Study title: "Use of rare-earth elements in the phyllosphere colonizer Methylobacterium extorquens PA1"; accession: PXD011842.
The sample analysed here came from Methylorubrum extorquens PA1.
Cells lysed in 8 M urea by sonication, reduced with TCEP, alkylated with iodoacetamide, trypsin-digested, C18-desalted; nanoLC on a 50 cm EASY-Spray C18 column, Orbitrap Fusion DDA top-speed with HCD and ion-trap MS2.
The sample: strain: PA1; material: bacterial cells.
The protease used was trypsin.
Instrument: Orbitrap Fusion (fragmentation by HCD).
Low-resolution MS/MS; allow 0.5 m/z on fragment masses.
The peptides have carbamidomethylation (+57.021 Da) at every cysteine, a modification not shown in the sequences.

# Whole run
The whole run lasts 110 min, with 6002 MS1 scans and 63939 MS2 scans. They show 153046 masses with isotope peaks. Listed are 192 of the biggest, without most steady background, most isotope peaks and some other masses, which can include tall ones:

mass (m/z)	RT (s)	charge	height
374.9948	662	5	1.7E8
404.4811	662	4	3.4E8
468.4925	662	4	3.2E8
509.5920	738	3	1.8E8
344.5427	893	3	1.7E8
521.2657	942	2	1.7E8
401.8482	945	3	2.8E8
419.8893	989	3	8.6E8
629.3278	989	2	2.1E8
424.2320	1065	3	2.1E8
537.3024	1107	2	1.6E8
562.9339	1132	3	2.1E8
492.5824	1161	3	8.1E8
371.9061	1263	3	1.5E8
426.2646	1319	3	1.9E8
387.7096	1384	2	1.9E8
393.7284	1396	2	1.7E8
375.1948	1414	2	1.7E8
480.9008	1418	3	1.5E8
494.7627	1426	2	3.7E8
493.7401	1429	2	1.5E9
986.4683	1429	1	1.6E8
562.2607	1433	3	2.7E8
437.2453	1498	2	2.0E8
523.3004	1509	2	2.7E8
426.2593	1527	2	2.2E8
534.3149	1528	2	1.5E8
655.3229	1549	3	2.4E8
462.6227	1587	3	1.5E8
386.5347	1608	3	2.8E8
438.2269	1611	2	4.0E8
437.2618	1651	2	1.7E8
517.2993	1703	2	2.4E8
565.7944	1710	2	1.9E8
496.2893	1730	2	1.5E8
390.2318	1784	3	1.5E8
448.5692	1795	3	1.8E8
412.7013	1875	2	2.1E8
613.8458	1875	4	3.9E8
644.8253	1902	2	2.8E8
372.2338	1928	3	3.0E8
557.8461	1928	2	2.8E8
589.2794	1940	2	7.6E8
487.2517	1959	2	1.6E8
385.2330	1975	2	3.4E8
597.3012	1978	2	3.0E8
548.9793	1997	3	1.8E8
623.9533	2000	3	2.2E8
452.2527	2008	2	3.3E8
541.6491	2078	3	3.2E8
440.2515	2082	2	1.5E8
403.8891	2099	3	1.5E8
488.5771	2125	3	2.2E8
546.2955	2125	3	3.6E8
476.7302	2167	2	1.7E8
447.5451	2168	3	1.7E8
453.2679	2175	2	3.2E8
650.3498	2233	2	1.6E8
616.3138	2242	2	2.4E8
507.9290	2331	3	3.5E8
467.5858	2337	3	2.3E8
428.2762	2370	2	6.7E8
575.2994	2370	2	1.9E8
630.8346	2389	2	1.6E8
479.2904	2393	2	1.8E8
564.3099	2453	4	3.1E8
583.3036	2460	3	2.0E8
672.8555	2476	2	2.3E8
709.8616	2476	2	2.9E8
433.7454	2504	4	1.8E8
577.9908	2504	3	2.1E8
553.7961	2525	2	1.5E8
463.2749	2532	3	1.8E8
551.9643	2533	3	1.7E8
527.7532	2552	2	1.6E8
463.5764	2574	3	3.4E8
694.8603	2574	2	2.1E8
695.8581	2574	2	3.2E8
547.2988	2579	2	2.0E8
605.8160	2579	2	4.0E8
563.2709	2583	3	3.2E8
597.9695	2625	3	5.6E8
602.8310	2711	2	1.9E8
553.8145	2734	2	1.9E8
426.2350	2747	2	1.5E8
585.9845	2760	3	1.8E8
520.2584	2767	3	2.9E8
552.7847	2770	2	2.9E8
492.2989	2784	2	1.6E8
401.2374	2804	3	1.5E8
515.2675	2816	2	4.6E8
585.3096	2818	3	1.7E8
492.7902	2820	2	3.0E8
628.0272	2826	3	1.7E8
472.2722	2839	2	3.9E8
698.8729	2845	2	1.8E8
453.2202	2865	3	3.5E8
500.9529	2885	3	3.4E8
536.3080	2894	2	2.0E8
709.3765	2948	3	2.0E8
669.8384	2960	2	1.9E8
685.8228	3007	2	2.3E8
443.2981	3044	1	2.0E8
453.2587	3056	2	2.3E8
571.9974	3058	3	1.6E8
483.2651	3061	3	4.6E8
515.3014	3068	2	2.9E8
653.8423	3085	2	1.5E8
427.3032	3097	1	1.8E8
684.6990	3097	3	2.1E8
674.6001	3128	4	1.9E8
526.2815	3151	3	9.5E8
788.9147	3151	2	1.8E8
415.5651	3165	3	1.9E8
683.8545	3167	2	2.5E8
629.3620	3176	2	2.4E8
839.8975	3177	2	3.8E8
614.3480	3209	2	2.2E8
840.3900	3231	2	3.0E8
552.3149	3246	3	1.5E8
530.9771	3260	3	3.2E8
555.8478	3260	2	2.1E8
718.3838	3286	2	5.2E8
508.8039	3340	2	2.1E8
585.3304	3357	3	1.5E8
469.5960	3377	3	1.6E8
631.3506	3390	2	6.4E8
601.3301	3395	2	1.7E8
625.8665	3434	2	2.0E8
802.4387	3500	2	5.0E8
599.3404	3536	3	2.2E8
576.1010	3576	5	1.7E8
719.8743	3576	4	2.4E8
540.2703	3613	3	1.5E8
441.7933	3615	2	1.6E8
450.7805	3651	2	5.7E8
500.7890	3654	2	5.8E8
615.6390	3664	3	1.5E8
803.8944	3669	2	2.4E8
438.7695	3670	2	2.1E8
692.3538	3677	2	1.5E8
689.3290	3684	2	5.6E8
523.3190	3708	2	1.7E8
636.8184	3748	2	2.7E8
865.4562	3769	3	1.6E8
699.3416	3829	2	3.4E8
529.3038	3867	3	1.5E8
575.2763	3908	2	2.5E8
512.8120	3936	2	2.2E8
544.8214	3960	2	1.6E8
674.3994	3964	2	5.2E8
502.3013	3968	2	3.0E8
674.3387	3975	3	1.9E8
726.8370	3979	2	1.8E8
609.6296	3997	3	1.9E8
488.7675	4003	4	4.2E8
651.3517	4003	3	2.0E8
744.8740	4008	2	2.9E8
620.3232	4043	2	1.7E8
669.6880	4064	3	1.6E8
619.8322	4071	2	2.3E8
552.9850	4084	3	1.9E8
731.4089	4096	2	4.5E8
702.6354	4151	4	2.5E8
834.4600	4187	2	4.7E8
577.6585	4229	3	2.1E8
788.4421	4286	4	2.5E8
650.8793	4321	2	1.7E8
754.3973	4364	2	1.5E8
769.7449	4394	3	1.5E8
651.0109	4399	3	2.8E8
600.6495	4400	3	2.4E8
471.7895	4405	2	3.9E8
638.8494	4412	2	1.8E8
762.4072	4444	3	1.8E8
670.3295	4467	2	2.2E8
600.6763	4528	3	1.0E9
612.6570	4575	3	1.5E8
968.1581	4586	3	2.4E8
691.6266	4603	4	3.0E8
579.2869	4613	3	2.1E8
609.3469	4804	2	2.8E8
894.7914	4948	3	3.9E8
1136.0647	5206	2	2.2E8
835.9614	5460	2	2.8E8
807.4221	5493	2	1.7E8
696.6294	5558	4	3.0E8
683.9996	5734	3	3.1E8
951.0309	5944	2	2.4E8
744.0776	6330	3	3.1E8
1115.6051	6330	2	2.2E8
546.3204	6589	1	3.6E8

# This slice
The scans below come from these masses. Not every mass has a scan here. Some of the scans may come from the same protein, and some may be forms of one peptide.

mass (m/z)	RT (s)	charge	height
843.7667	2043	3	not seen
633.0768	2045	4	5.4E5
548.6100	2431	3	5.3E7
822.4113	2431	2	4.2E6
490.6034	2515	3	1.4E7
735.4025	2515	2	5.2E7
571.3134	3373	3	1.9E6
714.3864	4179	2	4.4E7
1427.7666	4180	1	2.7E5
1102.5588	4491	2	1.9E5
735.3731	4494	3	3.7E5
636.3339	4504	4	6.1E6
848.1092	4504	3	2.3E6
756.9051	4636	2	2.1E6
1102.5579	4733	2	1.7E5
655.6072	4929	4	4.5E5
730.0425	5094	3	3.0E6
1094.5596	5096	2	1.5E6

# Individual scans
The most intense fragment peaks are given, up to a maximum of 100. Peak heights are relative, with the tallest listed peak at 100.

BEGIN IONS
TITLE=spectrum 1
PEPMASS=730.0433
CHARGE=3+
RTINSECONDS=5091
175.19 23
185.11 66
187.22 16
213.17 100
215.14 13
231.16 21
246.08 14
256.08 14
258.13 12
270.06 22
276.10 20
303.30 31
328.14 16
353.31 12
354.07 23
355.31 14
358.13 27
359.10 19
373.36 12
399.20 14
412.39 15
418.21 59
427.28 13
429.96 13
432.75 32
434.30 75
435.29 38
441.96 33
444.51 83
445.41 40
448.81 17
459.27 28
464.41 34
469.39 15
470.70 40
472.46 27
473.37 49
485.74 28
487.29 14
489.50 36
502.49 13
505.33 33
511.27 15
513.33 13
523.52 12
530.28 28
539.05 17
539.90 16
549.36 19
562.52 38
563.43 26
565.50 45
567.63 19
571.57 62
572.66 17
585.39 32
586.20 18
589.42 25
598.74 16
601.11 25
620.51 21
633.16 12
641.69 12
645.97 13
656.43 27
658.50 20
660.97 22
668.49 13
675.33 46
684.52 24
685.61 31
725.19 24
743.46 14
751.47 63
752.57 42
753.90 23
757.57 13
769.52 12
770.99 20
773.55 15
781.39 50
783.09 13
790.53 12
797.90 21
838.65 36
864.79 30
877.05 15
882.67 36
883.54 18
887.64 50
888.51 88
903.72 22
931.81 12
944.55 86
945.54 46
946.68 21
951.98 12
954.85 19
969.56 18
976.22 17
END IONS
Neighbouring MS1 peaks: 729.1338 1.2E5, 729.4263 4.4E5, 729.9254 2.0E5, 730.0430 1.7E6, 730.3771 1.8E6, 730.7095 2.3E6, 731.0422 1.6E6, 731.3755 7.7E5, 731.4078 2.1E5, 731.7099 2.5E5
Interpretation: LVDSAVVLATSGMGPDLQMQR
ID confidence: 0.99
Assignments: 175.19 y1, 185.11 a2, 213.17 b2, 303.30 y2, 328.14 b3, 434.30 y3, 444.51 y7++, 562.52 y4, 585.39 b6, 660.97 y12++, 675.33 y5, 684.52 b7, 757.57 b16++, 790.53 y6, 887.64 y7 or y17++, 944.55 y8, 945.54 y8 M+1, 969.56 b10

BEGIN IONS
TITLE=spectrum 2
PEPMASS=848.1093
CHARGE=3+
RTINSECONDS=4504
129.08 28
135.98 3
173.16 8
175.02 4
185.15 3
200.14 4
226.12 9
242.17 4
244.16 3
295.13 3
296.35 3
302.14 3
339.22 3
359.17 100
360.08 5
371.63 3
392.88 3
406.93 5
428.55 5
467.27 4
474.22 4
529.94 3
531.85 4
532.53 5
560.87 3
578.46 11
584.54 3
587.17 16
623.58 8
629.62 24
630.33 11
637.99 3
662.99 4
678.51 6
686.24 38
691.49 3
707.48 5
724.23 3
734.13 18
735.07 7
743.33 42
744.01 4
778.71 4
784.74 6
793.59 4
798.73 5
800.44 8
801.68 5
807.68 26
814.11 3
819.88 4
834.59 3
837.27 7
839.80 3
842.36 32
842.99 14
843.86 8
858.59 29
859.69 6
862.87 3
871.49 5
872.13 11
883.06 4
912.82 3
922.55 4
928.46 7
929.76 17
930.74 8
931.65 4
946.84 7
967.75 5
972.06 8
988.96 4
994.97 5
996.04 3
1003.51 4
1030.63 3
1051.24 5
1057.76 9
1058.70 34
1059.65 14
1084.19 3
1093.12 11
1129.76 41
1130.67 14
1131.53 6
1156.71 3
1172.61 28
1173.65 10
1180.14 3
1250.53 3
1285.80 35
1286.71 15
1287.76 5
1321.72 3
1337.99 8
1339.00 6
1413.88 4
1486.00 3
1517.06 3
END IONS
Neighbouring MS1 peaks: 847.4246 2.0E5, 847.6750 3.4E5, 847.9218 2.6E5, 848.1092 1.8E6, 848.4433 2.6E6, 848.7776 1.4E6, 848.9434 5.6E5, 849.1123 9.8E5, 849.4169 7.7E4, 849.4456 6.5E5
Interpretation: SLNERAEAGEDLKAEAGTLLDLAR
ID confidence: 0.99
Assignments: 173.16 a2, 359.17 y3, 360.08 y3 M+1, 587.17 b11++ or y5, 629.62 y12++, 686.24 y13++, 707.48 b13++, 734.13 b14-H2O++, 743.33 b14++ or y14++, 800.44 b7, 807.68 b15++, 842.36 parent-H2O+++, 842.99 b16++, 858.59 y8, 859.69 y8 M+1, 928.46 b9, 929.76 y9, 930.74 y9 M+1, 1057.76 b10, 1058.70 y10, 1059.65 y10 M+1, 1129.76 y11, 1130.67 y11 M+1, 1172.61 b11, 1173.65 b11 M+1, 1285.80 b12, 1286.71 b12 M+1, 1413.88 b13, 1486.00 y14

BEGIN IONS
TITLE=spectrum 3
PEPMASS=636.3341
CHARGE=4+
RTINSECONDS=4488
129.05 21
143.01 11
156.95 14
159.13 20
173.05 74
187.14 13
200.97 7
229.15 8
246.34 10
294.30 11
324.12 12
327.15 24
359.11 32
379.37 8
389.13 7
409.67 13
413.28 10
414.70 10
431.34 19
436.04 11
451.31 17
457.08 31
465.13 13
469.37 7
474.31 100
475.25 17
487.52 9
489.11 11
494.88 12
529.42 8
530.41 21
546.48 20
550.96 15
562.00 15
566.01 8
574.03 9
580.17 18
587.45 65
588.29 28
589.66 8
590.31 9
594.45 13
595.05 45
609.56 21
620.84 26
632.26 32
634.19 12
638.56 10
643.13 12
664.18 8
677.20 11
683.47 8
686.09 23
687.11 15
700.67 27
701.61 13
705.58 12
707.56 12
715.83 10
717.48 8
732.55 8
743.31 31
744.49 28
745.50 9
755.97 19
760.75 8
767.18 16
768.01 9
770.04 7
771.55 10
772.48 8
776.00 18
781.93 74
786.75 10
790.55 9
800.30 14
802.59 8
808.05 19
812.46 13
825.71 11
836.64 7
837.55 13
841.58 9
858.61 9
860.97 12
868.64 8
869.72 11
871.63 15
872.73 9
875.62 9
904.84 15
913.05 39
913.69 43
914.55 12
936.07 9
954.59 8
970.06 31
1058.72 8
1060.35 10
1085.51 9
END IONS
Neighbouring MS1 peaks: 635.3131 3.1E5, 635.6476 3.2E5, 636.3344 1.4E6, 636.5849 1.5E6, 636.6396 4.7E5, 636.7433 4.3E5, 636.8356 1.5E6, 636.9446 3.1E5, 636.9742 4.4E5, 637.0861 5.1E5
The same neutral mass as scan 2, in a different charge state and at about the same time. Shared peaks include that scan's b7, b13++, y3, y8, y10 and y13++.
Interpretation: SLNERAEAGEDLKAEAGTLLDLAR
ID confidence: 0.99
Assignments: 173.05 a2, 200.97 b2, 246.34 y2, 359.11 y3, 474.31 y4, 475.25 y4 M+1, 529.42 b10++, 587.45 y5, 588.29 y5 M+1, 632.26 parent-H2O++++, 683.47 y6-NH3, 686.09 y13++, 700.67 y6 or y20+++, 707.56 b13++, 743.31 b14++ or y14++, 800.30 b7, 836.64 y16++, 858.61 y8, 871.63 b17++ or b8, 913.05 b18-H2O++, 1058.72 y10

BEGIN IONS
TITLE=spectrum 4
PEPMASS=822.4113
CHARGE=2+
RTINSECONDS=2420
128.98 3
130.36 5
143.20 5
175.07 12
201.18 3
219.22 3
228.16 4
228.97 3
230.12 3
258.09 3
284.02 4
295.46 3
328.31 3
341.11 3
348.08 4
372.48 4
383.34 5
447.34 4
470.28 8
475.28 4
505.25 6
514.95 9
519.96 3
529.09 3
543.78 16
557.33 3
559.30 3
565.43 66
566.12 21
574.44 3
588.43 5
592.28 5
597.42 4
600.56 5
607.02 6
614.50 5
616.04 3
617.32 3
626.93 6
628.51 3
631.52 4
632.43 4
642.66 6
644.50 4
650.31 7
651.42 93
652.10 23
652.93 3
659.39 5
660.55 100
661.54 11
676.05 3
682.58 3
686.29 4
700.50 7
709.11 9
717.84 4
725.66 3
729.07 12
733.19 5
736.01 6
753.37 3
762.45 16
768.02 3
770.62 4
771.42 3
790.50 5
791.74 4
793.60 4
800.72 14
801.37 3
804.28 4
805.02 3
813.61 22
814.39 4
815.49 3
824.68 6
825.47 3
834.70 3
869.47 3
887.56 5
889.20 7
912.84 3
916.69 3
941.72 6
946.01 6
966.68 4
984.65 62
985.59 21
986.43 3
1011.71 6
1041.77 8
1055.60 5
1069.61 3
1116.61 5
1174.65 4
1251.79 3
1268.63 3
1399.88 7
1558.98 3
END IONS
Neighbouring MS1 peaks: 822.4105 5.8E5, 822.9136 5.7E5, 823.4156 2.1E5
Interpretation: VQDGDTPRDPVAFAR
ID confidence: 0.98
Assignments: 175.07 y1, 383.34 b4-NH3, 447.34 y4-NH3, 514.95 y9++, 565.43 y10++, 588.43 a6, 651.42 y12++, 660.55 y6, 661.54 y6 M+1, 709.11 y13++, 813.61 parent-H2O++, 869.47 b8, 984.65 b9, 985.59 b9 M+1, 1251.79 b12

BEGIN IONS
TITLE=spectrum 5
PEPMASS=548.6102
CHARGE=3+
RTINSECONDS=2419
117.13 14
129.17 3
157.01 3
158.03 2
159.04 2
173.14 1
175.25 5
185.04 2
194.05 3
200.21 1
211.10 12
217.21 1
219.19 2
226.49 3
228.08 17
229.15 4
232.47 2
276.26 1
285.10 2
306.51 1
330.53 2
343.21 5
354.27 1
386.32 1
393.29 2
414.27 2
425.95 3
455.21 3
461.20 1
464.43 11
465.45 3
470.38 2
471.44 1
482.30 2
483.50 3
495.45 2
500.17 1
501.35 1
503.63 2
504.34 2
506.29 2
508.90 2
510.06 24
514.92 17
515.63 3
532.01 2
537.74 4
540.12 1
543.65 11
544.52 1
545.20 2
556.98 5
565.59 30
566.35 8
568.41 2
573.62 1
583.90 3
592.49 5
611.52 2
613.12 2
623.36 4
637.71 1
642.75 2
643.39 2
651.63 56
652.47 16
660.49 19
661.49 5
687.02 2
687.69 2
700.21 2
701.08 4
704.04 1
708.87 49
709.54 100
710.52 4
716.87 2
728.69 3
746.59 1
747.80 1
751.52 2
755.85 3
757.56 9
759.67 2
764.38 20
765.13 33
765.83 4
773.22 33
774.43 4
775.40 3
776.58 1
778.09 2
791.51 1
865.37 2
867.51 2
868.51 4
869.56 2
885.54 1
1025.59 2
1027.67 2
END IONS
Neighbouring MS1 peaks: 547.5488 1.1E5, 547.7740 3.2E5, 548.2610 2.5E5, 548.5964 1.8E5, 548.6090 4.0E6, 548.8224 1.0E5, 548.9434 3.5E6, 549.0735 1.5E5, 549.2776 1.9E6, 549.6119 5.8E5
The same neutral mass as scan 4, at another charge and at about the same time. Shared peaks include scan 4's y1, y6, y9++, y10++, y12++ and y13++.
Interpretation: VQDGDTPRDPVAFAR
ID confidence: 0.99
Assignments: 175.25 y1, 211.10 b2-NH3, 228.08 b2, 343.21 b3, 464.43 y4, 465.45 y4 M+1, 510.06 y14-H2O+++ or y14-NH3+++, 514.92 y9++, 565.59 y10++, 651.63 y12++, 660.49 y6, 661.49 y6 M+1, 708.87 y13++, 757.56 y7-H2O, 773.22 y14++

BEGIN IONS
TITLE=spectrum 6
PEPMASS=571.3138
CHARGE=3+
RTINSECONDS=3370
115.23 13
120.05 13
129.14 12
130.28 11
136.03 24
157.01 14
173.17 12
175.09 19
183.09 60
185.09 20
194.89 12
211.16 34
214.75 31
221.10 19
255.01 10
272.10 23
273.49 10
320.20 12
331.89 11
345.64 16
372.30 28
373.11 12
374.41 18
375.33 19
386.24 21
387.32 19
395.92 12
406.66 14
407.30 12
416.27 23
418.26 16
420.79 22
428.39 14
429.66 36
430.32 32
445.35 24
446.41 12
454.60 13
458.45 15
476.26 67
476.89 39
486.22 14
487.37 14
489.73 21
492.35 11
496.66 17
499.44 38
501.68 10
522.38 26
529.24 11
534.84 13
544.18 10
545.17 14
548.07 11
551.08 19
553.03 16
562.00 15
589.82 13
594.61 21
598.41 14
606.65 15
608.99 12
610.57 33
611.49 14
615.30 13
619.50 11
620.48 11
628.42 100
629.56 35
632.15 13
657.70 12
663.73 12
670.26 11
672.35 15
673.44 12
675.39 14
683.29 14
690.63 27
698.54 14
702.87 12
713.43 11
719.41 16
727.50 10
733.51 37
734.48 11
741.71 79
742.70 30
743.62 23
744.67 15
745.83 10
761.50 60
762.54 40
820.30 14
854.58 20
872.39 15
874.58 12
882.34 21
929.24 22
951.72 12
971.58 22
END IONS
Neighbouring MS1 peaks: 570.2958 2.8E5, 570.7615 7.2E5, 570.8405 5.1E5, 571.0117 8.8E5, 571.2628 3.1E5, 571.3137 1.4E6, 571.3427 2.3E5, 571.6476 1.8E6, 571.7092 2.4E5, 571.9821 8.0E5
Interpretation: AGRGFGGSAPILEINPR
ID confidence: 0.99
Assignments: 120.05 imm F, 129.14 b2, 175.09 y1, 272.10 y2, 386.24 y3, 429.66 b10++, 476.26 y8++, 499.44 y4, 628.42 y5, 629.56 y5 M+1, 741.71 y6, 742.70 y6 M+1, 761.50 b9, 854.58 y7, 951.72 y8, 971.58 b11

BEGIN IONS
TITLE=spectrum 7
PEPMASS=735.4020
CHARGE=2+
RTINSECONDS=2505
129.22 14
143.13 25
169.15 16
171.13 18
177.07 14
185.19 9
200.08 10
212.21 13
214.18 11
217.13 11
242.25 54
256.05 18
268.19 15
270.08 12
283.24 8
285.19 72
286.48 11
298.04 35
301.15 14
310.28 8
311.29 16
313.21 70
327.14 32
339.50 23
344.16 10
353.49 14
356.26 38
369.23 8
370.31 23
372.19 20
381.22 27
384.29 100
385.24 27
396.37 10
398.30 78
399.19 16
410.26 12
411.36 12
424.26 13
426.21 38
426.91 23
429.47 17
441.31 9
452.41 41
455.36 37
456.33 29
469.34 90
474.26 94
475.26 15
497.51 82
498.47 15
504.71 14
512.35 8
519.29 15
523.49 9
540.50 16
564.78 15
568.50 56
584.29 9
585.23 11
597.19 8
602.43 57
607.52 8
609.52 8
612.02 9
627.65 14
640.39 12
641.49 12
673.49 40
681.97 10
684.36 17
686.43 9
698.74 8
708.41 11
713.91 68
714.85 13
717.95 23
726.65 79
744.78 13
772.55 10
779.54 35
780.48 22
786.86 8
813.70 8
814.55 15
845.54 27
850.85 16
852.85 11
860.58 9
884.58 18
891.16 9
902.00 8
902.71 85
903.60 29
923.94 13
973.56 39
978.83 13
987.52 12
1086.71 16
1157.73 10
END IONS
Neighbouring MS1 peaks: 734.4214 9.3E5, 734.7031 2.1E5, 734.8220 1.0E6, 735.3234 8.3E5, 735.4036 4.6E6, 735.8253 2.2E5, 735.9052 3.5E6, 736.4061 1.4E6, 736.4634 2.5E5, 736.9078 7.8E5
Interpretation: AVAAALAGTAAKPAESA
ID confidence: 0.99
Assignments: 143.13 a2, 171.13 b2, 177.07 y2, 214.18 a3, 242.25 b3, 313.21 b4, 384.29 b5, 385.24 b5 M+1, 474.26 y5, 475.26 y5 M+1, 497.51 b6, 498.47 b6 M+1, 540.50 a7, 568.50 b7, 602.43 y6, 607.52 b8-H2O, 673.49 y7, 726.65 parent-H2O++, 779.54 b10-H2O, 780.48 b10-H2O M+1, 845.54 y9, 902.71 y10, 903.60 y10 M+1, 973.56 y11, 1086.71 y12, 1157.73 y13

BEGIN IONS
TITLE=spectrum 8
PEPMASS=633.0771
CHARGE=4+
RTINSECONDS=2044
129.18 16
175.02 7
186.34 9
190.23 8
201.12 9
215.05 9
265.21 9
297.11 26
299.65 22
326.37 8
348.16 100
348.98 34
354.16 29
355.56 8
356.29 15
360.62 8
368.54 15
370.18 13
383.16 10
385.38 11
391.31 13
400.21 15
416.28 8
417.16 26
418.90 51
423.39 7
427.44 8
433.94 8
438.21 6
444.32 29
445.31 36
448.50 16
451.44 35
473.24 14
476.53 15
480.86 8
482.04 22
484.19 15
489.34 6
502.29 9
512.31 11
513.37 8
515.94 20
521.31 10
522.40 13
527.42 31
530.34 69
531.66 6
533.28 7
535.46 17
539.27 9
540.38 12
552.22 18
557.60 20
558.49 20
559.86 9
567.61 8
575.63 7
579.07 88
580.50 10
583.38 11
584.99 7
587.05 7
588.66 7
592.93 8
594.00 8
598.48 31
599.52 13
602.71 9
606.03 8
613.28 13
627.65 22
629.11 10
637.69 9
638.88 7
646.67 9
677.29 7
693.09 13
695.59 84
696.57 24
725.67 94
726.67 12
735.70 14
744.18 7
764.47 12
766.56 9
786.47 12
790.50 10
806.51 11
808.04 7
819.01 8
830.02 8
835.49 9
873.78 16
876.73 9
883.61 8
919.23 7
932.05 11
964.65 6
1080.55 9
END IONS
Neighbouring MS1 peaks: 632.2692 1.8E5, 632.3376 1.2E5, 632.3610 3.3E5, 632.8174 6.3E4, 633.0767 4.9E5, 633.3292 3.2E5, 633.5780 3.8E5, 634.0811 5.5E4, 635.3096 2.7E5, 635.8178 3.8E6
Interpretation: IEHRPEEAPPPPVEGQAPPASPAR
ID confidence: 0.99
Assignments: 175.02 y1, 215.05 a2, 348.16 y7++, 484.19 b13+++ or y5-NH3, 527.42 b14+++, 530.34 b9++, 579.07 b10++, 598.48 y6, 599.52 y6 M+1, 695.59 y7, 696.57 y7 M+1, 725.67 b13++, 766.56 y8, 1080.55 y11

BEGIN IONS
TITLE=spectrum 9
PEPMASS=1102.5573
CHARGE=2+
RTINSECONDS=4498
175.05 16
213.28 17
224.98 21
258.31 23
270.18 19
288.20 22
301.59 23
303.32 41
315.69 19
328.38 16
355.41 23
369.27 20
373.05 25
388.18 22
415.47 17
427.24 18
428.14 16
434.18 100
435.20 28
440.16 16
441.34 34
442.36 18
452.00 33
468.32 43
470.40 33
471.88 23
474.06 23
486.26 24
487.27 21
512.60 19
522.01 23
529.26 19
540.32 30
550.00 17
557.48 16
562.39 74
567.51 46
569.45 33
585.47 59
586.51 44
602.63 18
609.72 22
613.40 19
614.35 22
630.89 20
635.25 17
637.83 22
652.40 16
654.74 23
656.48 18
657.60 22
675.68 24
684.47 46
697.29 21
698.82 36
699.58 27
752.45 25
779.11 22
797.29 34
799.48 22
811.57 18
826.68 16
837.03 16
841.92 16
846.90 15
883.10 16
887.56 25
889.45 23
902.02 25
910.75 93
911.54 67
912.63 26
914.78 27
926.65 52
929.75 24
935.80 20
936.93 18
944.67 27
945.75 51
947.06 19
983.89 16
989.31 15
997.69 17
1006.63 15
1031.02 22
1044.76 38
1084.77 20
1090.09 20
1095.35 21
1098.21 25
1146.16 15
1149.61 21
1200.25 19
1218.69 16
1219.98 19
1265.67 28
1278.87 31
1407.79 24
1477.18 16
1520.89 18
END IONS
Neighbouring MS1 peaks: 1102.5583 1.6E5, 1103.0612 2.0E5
Compared with scan 1, the neutral mass is about 15.99 Da heavier. The peaks in common include that scan's b6, b7, y1, y2, y3, y4, y5 and y8.
Interpretation: LVDSAVVLATSGM(ox)GPDLQMQR
ID confidence: 0.99
Assignments: 175.05 y1, 213.28 b2, 303.32 y2, 328.38 b3, 415.47 b4, 434.18 y3, 435.20 y3 M+1, 468.32 b5-H2O, 486.26 b5, 557.48 a6, 562.39 y4, 567.51 b6-H2O, 585.47 b6, 656.48 a7, 675.68 y5, 684.47 b7, 797.29 b8, 887.56 y7, 944.67 y8, 1407.79 y13, 1520.89 y14

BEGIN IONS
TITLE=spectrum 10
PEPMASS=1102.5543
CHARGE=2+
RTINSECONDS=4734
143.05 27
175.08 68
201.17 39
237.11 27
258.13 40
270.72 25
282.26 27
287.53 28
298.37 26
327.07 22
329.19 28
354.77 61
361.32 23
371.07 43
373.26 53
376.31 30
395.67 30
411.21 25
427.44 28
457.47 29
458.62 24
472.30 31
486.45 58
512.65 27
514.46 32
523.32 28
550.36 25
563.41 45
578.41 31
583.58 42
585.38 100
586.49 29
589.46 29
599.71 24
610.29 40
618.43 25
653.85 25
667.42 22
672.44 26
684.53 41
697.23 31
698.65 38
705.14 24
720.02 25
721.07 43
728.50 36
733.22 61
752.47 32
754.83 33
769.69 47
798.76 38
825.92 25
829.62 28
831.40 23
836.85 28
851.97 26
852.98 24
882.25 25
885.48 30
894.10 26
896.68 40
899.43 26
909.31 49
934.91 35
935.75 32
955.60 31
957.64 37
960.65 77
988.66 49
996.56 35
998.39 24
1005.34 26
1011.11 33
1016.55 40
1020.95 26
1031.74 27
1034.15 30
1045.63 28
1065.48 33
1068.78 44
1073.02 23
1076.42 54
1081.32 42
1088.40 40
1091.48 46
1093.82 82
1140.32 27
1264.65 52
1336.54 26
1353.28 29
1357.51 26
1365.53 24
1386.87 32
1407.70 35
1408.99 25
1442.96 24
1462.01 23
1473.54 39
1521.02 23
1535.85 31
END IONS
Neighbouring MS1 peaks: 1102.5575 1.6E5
The same precursor as scan 9, but 4 min later. A modification may sit on another residue here, which would move the fragments between the two sites. The peaks in common include scan 9's b5, b6, b7, y1, y13 and y14.
Interpretation: LVDSAVVLATSGMGPDLQM(ox)QR
ID confidence: 0.98
Assignments: 175.08 y1, 486.45 b5, 578.41 y4, 585.38 b6, 586.49 b6 M+1, 618.43 y11++, 684.53 b7, 885.48 y7-H2O, 960.65 y8, 996.56 y19++, 1091.48 y9, 1093.82 parent-H2O++, 1336.54 y12, 1407.70 y13, 1521.02 y14

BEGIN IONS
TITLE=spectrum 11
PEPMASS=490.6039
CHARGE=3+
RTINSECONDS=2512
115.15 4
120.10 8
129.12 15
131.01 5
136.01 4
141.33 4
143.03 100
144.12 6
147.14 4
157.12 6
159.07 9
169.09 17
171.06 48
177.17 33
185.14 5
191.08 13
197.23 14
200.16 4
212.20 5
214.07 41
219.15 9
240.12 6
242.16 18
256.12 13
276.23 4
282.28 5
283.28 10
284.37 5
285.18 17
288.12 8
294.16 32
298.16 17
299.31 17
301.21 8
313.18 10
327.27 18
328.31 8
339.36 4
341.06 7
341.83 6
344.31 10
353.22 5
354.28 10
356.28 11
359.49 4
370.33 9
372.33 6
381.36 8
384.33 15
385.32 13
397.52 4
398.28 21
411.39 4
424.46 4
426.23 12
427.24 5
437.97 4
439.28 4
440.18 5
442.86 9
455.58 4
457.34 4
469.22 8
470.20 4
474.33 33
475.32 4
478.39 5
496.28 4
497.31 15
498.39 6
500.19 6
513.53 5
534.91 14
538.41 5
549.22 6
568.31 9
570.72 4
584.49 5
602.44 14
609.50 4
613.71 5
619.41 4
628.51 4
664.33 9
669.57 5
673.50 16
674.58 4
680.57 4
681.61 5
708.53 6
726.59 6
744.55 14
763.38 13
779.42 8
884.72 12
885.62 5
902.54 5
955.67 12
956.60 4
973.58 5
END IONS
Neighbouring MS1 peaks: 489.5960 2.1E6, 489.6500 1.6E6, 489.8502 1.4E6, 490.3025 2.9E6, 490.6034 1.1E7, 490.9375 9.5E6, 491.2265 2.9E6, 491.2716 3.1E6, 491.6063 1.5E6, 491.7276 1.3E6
Same neutral mass as scan 7, at another charge and at about the same time. Shared peaks include that scan's b6, b7, y2, y5, y6, y7, y10 and y11.
Interpretation: AVAAALAGTAAKPAESA
ID confidence: 0.99
Assignments: 143.03 a2, 171.06 b2, 177.17 y2, 214.07 a3, 242.16 b3, 288.12 y3-H2O, 313.18 b4 or b8++, 356.28 a5, 384.33 b5, 474.33 y5, 475.32 y5 M+1, 497.31 b6, 498.39 b6 M+1, 568.31 b7, 602.44 y6, 673.50 y7, 674.58 y7 M+1, 726.59 b9, 744.55 y8, 902.54 y10, 973.58 y11

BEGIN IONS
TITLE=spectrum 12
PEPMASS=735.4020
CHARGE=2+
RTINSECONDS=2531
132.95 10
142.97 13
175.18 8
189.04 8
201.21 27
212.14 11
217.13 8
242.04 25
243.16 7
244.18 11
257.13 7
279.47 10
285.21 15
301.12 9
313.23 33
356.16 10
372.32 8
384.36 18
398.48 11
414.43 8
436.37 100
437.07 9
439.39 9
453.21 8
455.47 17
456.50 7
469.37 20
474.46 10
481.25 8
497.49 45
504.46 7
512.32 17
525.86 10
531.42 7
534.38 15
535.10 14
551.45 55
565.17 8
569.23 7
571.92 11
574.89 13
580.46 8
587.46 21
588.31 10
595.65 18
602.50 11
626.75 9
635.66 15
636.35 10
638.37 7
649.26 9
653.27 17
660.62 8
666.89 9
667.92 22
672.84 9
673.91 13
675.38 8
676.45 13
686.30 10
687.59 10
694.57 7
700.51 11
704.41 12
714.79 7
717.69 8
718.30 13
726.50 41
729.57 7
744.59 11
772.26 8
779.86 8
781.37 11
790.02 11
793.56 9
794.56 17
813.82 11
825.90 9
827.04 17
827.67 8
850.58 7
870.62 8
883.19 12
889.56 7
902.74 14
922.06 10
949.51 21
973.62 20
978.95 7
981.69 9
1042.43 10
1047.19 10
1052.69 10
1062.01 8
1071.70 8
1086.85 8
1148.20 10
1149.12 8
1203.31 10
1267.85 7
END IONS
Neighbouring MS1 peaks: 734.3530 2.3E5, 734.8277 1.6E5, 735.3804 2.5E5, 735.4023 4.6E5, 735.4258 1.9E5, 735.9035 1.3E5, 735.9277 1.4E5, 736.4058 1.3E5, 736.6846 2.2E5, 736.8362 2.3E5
The same precursor as scan 7 and at about the same time. Recurring here: scan 7's b4, b5, b6, y5, y6, y10, y11 and y12.
Interpretation: AVAAALAGTAAKPAESA
ID confidence: 0.98
Assignments: 285.21 a4, 313.23 b4, 384.36 b5, 414.43 y9-H2O++, 469.37 a6, 474.46 y5, 497.49 b6, 602.50 y6, 744.59 y8, 827.67 y9-H2O, 850.58 b11-H2O, 902.74 y10, 973.62 y11, 1086.85 y12

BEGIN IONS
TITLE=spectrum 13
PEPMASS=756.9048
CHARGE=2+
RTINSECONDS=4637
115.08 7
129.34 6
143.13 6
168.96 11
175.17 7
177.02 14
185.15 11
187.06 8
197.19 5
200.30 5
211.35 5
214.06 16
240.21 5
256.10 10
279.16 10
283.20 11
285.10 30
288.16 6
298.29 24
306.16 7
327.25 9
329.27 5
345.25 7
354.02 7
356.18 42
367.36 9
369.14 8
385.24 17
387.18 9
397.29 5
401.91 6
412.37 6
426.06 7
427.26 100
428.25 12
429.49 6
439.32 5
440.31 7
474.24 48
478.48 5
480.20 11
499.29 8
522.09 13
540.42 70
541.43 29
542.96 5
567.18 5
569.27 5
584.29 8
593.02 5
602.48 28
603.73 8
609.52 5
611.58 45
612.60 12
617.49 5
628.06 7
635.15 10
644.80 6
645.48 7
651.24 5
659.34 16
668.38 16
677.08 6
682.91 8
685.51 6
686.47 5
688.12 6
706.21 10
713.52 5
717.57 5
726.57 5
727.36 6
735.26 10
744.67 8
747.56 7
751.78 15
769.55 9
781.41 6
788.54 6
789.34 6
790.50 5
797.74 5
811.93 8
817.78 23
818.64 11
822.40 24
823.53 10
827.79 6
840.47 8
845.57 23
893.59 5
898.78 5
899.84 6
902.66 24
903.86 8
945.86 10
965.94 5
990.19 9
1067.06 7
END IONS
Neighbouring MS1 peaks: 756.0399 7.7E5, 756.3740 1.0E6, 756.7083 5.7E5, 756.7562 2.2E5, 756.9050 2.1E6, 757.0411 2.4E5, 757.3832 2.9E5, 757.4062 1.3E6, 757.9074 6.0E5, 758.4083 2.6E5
Compared with scan 11, this peptide measures about 43.01 Da heavier. Recurring here: that scan's y2, y5, y6 and y10. Shifted by that mass: that scan's b2 to 214.06, b3 to 285.10, b5 to 427.26, b6 to 540.42, b7 to 611.58.
Interpretation: (carb)-AVAAALAGTAAKPAESA
ID confidence: 0.90
Assignments: 115.08 b1, 177.02 y2, 214.06 b2, 285.10 b3, 288.16 y3-H2O, 306.16 y3, 356.18 b4, 427.26 b5, 428.25 b5 M+1, 474.24 y5, 540.42 b6, 541.43 b6 M+1, 584.29 y6-H2O, 602.48 y6, 611.58 b7, 612.60 b7 M+1, 668.38 b8, 727.36 y8-NH3, 769.55 b9, 822.40 b10-H2O, 823.53 b10-H2O M+1, 840.47 b10, 845.57 y9, 893.59 b11-H2O, 902.66 y10, 903.86 y10 M+1

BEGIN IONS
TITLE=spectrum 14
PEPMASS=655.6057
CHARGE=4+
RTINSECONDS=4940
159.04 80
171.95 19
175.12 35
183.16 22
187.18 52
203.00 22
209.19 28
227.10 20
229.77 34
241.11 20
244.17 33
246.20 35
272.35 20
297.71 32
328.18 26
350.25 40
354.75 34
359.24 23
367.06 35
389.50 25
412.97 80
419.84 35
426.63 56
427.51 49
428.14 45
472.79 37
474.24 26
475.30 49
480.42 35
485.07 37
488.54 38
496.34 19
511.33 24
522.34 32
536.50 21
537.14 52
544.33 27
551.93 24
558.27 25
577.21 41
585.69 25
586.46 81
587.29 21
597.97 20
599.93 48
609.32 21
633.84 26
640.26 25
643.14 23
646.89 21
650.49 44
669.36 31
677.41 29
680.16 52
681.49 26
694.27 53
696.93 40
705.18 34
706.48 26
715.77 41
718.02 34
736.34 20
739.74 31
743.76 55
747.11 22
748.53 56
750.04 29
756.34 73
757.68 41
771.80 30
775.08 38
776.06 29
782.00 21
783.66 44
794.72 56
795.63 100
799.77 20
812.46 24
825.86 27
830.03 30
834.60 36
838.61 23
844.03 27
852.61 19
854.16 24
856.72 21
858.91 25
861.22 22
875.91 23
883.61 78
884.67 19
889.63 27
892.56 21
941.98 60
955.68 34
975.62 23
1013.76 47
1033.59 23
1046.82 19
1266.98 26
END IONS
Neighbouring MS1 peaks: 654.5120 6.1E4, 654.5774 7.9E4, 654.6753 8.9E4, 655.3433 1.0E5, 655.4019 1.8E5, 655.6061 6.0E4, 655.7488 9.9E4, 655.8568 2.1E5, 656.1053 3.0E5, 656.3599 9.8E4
Interpretation: IVHGALDRLPVLPEWQDASYLAR
ID confidence: 0.99
Assignments: 159.04 imm W, 175.12 y1, 246.20 y2, 350.25 b3, 359.24 y3, 488.54 b9++, 522.34 y4, 586.46 b11++, 609.32 y5, 643.14 b12++, 680.16 y6, 706.48 b7, 747.11 b14-H2O++, 756.34 b14++, 757.68 y20+++, 795.63 y7, 975.62 b9

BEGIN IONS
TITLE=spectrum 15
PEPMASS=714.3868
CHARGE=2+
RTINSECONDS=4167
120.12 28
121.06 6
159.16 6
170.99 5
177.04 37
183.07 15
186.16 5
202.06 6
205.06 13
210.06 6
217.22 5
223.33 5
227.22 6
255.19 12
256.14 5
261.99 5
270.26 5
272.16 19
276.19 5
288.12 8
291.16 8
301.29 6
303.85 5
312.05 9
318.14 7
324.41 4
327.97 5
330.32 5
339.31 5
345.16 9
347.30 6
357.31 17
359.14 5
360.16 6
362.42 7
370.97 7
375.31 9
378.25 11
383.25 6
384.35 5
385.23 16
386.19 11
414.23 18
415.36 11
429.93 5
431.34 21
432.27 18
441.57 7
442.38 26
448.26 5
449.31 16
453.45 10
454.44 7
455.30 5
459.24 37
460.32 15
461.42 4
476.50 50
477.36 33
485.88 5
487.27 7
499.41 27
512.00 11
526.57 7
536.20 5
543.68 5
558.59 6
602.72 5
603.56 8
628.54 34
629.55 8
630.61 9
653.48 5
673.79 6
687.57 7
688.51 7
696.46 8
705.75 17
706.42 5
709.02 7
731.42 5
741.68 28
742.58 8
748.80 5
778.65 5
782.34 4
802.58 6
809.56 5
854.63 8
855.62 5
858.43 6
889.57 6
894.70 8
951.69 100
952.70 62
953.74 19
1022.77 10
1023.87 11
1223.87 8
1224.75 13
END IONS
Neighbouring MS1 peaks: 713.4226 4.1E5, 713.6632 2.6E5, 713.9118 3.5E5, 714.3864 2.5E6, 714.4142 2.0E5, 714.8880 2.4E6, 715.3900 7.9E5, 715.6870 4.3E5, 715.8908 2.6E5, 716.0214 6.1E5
Compared with scan 6, the neutral mass is about 284.16 Da lighter. The peaks in common include that scan's y2, y4, y5, y6, y7, y8 and y8++. Moved by the same mass: that scan's b11 to 687.57 (b8 here).
Interpretation: GFGGSAPILEINPR
ID confidence: 0.99
Assignments: 120.12 imm F, 177.04 a2, 205.06 b2, 255.19 y2-NH3, 272.16 y2, 291.16 a4, 301.29 b4-H2O, 378.25 a5, 449.31 a6, 459.24 b6-H2O, 460.32 b6-H2O M+1, 476.50 y8++, 499.41 y4, 512.00 y9++, 628.54 y5, 629.55 y5 M+1, 687.57 b8, 705.75 parent-H2O++, 741.68 y6, 742.58 y6 M+1, 854.63 y7, 855.62 y7 M+1, 951.69 y8, 952.70 y8 M+1, 1022.77 y9, 1223.87 y12

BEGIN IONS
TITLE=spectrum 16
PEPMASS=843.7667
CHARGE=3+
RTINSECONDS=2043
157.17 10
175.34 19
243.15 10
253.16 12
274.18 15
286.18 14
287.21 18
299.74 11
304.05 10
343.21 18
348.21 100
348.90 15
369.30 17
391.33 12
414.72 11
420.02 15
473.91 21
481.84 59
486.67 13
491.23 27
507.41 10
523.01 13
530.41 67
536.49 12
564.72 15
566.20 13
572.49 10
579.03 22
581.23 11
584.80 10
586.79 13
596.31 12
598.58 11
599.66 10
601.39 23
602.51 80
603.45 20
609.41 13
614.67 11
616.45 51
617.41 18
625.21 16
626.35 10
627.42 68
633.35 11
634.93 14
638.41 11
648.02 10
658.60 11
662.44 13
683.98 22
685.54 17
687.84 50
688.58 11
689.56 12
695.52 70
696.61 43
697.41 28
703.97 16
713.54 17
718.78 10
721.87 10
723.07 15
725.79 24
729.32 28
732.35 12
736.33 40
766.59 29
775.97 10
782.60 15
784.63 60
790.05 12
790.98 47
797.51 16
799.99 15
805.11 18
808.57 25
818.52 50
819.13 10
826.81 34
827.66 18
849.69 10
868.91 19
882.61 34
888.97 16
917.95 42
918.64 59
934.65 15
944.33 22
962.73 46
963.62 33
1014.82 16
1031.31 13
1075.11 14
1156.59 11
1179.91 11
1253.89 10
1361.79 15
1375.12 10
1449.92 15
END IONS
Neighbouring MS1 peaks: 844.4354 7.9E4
Same neutral mass as scan 8, at another charge and at about the same time. Shared peaks include scan 8's b9++, b10++, b13++, y1, y6, y7 and y8.
Interpretation: IEHRPEEAPPPPVEGQAPPASPAR
ID confidence: 0.99
Assignments: 175.34 y1, 243.15 b2, 343.21 y3, 481.84 b8++, 530.41 b9++, 536.49 b4, 579.03 b10++, 598.58 y6, 616.45 b5-NH3, 617.41 b5-NH3 M+1, 627.42 b11++, 633.35 b5, 687.84 y14++, 695.52 y7, 725.79 b13++, 736.33 y15++, 766.59 y8, 784.63 y16++, 790.05 b14++, 818.52 b15++, 882.61 b16++, 917.95 b17++, 934.65 y10-NH3 or a8, 962.73 b8, 963.62 b8 M+1, 1156.59 b10, 1179.91 y12, 1253.89 b11, 1449.92 b13

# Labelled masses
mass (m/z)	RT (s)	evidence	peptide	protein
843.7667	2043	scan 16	IEHRPEEAPPPPVEGQAPPASPAR	recG
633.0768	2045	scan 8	IEHRPEEAPPPPVEGQAPPASPAR	recG
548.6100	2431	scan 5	VQDGDTPRDPVAFAR	htpG
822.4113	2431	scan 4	VQDGDTPRDPVAFAR	htpG
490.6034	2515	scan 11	AVAAALAGTAAKPAESA	htpG
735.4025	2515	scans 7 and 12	AVAAALAGTAAKPAESA	htpG
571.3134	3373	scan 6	AGRGFGGSAPILEINPR	htpG
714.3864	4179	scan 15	GFGGSAPILEINPR	htpG
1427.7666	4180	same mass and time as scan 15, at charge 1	GFGGSAPILEINPR	htpG
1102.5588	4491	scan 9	LVDSAVVLATSGM(ox)GPDLQMQR	htpG
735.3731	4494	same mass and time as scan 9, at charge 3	LVDSAVVLATSGM(ox)GPDLQMQR	htpG
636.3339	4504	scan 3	SLNERAEAGEDLKAEAGTLLDLAR	htpG
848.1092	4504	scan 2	SLNERAEAGEDLKAEAGTLLDLAR	htpG
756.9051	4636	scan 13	(carb)-AVAAALAGTAAKPAESA	htpG
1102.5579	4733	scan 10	LVDSAVVLATSGMGPDLQM(ox)QR	htpG
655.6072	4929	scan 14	IVHGALDRLPVLPEWQDASYLAR	recG
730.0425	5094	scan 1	LVDSAVVLATSGMGPDLQMQR	htpG
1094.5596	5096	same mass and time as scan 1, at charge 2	LVDSAVVLATSGMGPDLQMQR	htpG

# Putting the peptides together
- Scans 1, 2, 3, 4, 5, 6, 7, 9, 10, 11, 12, 13 and 15: 6 peptides of Chaperone protein HtpG (htpG, A9W1H7, Methylorubrum extorquens). These scans cover residues 524-544, 549-565 and 571-626 of its 626 residues.
- Scans 8, 14 and 16: 2 peptides of ATP-dependent DNA helicase RecG (recG, A0AAX3WGU7, Methylorubrum extorquens). These scans cover residues 199-221 and 233-256 of its 729 residues.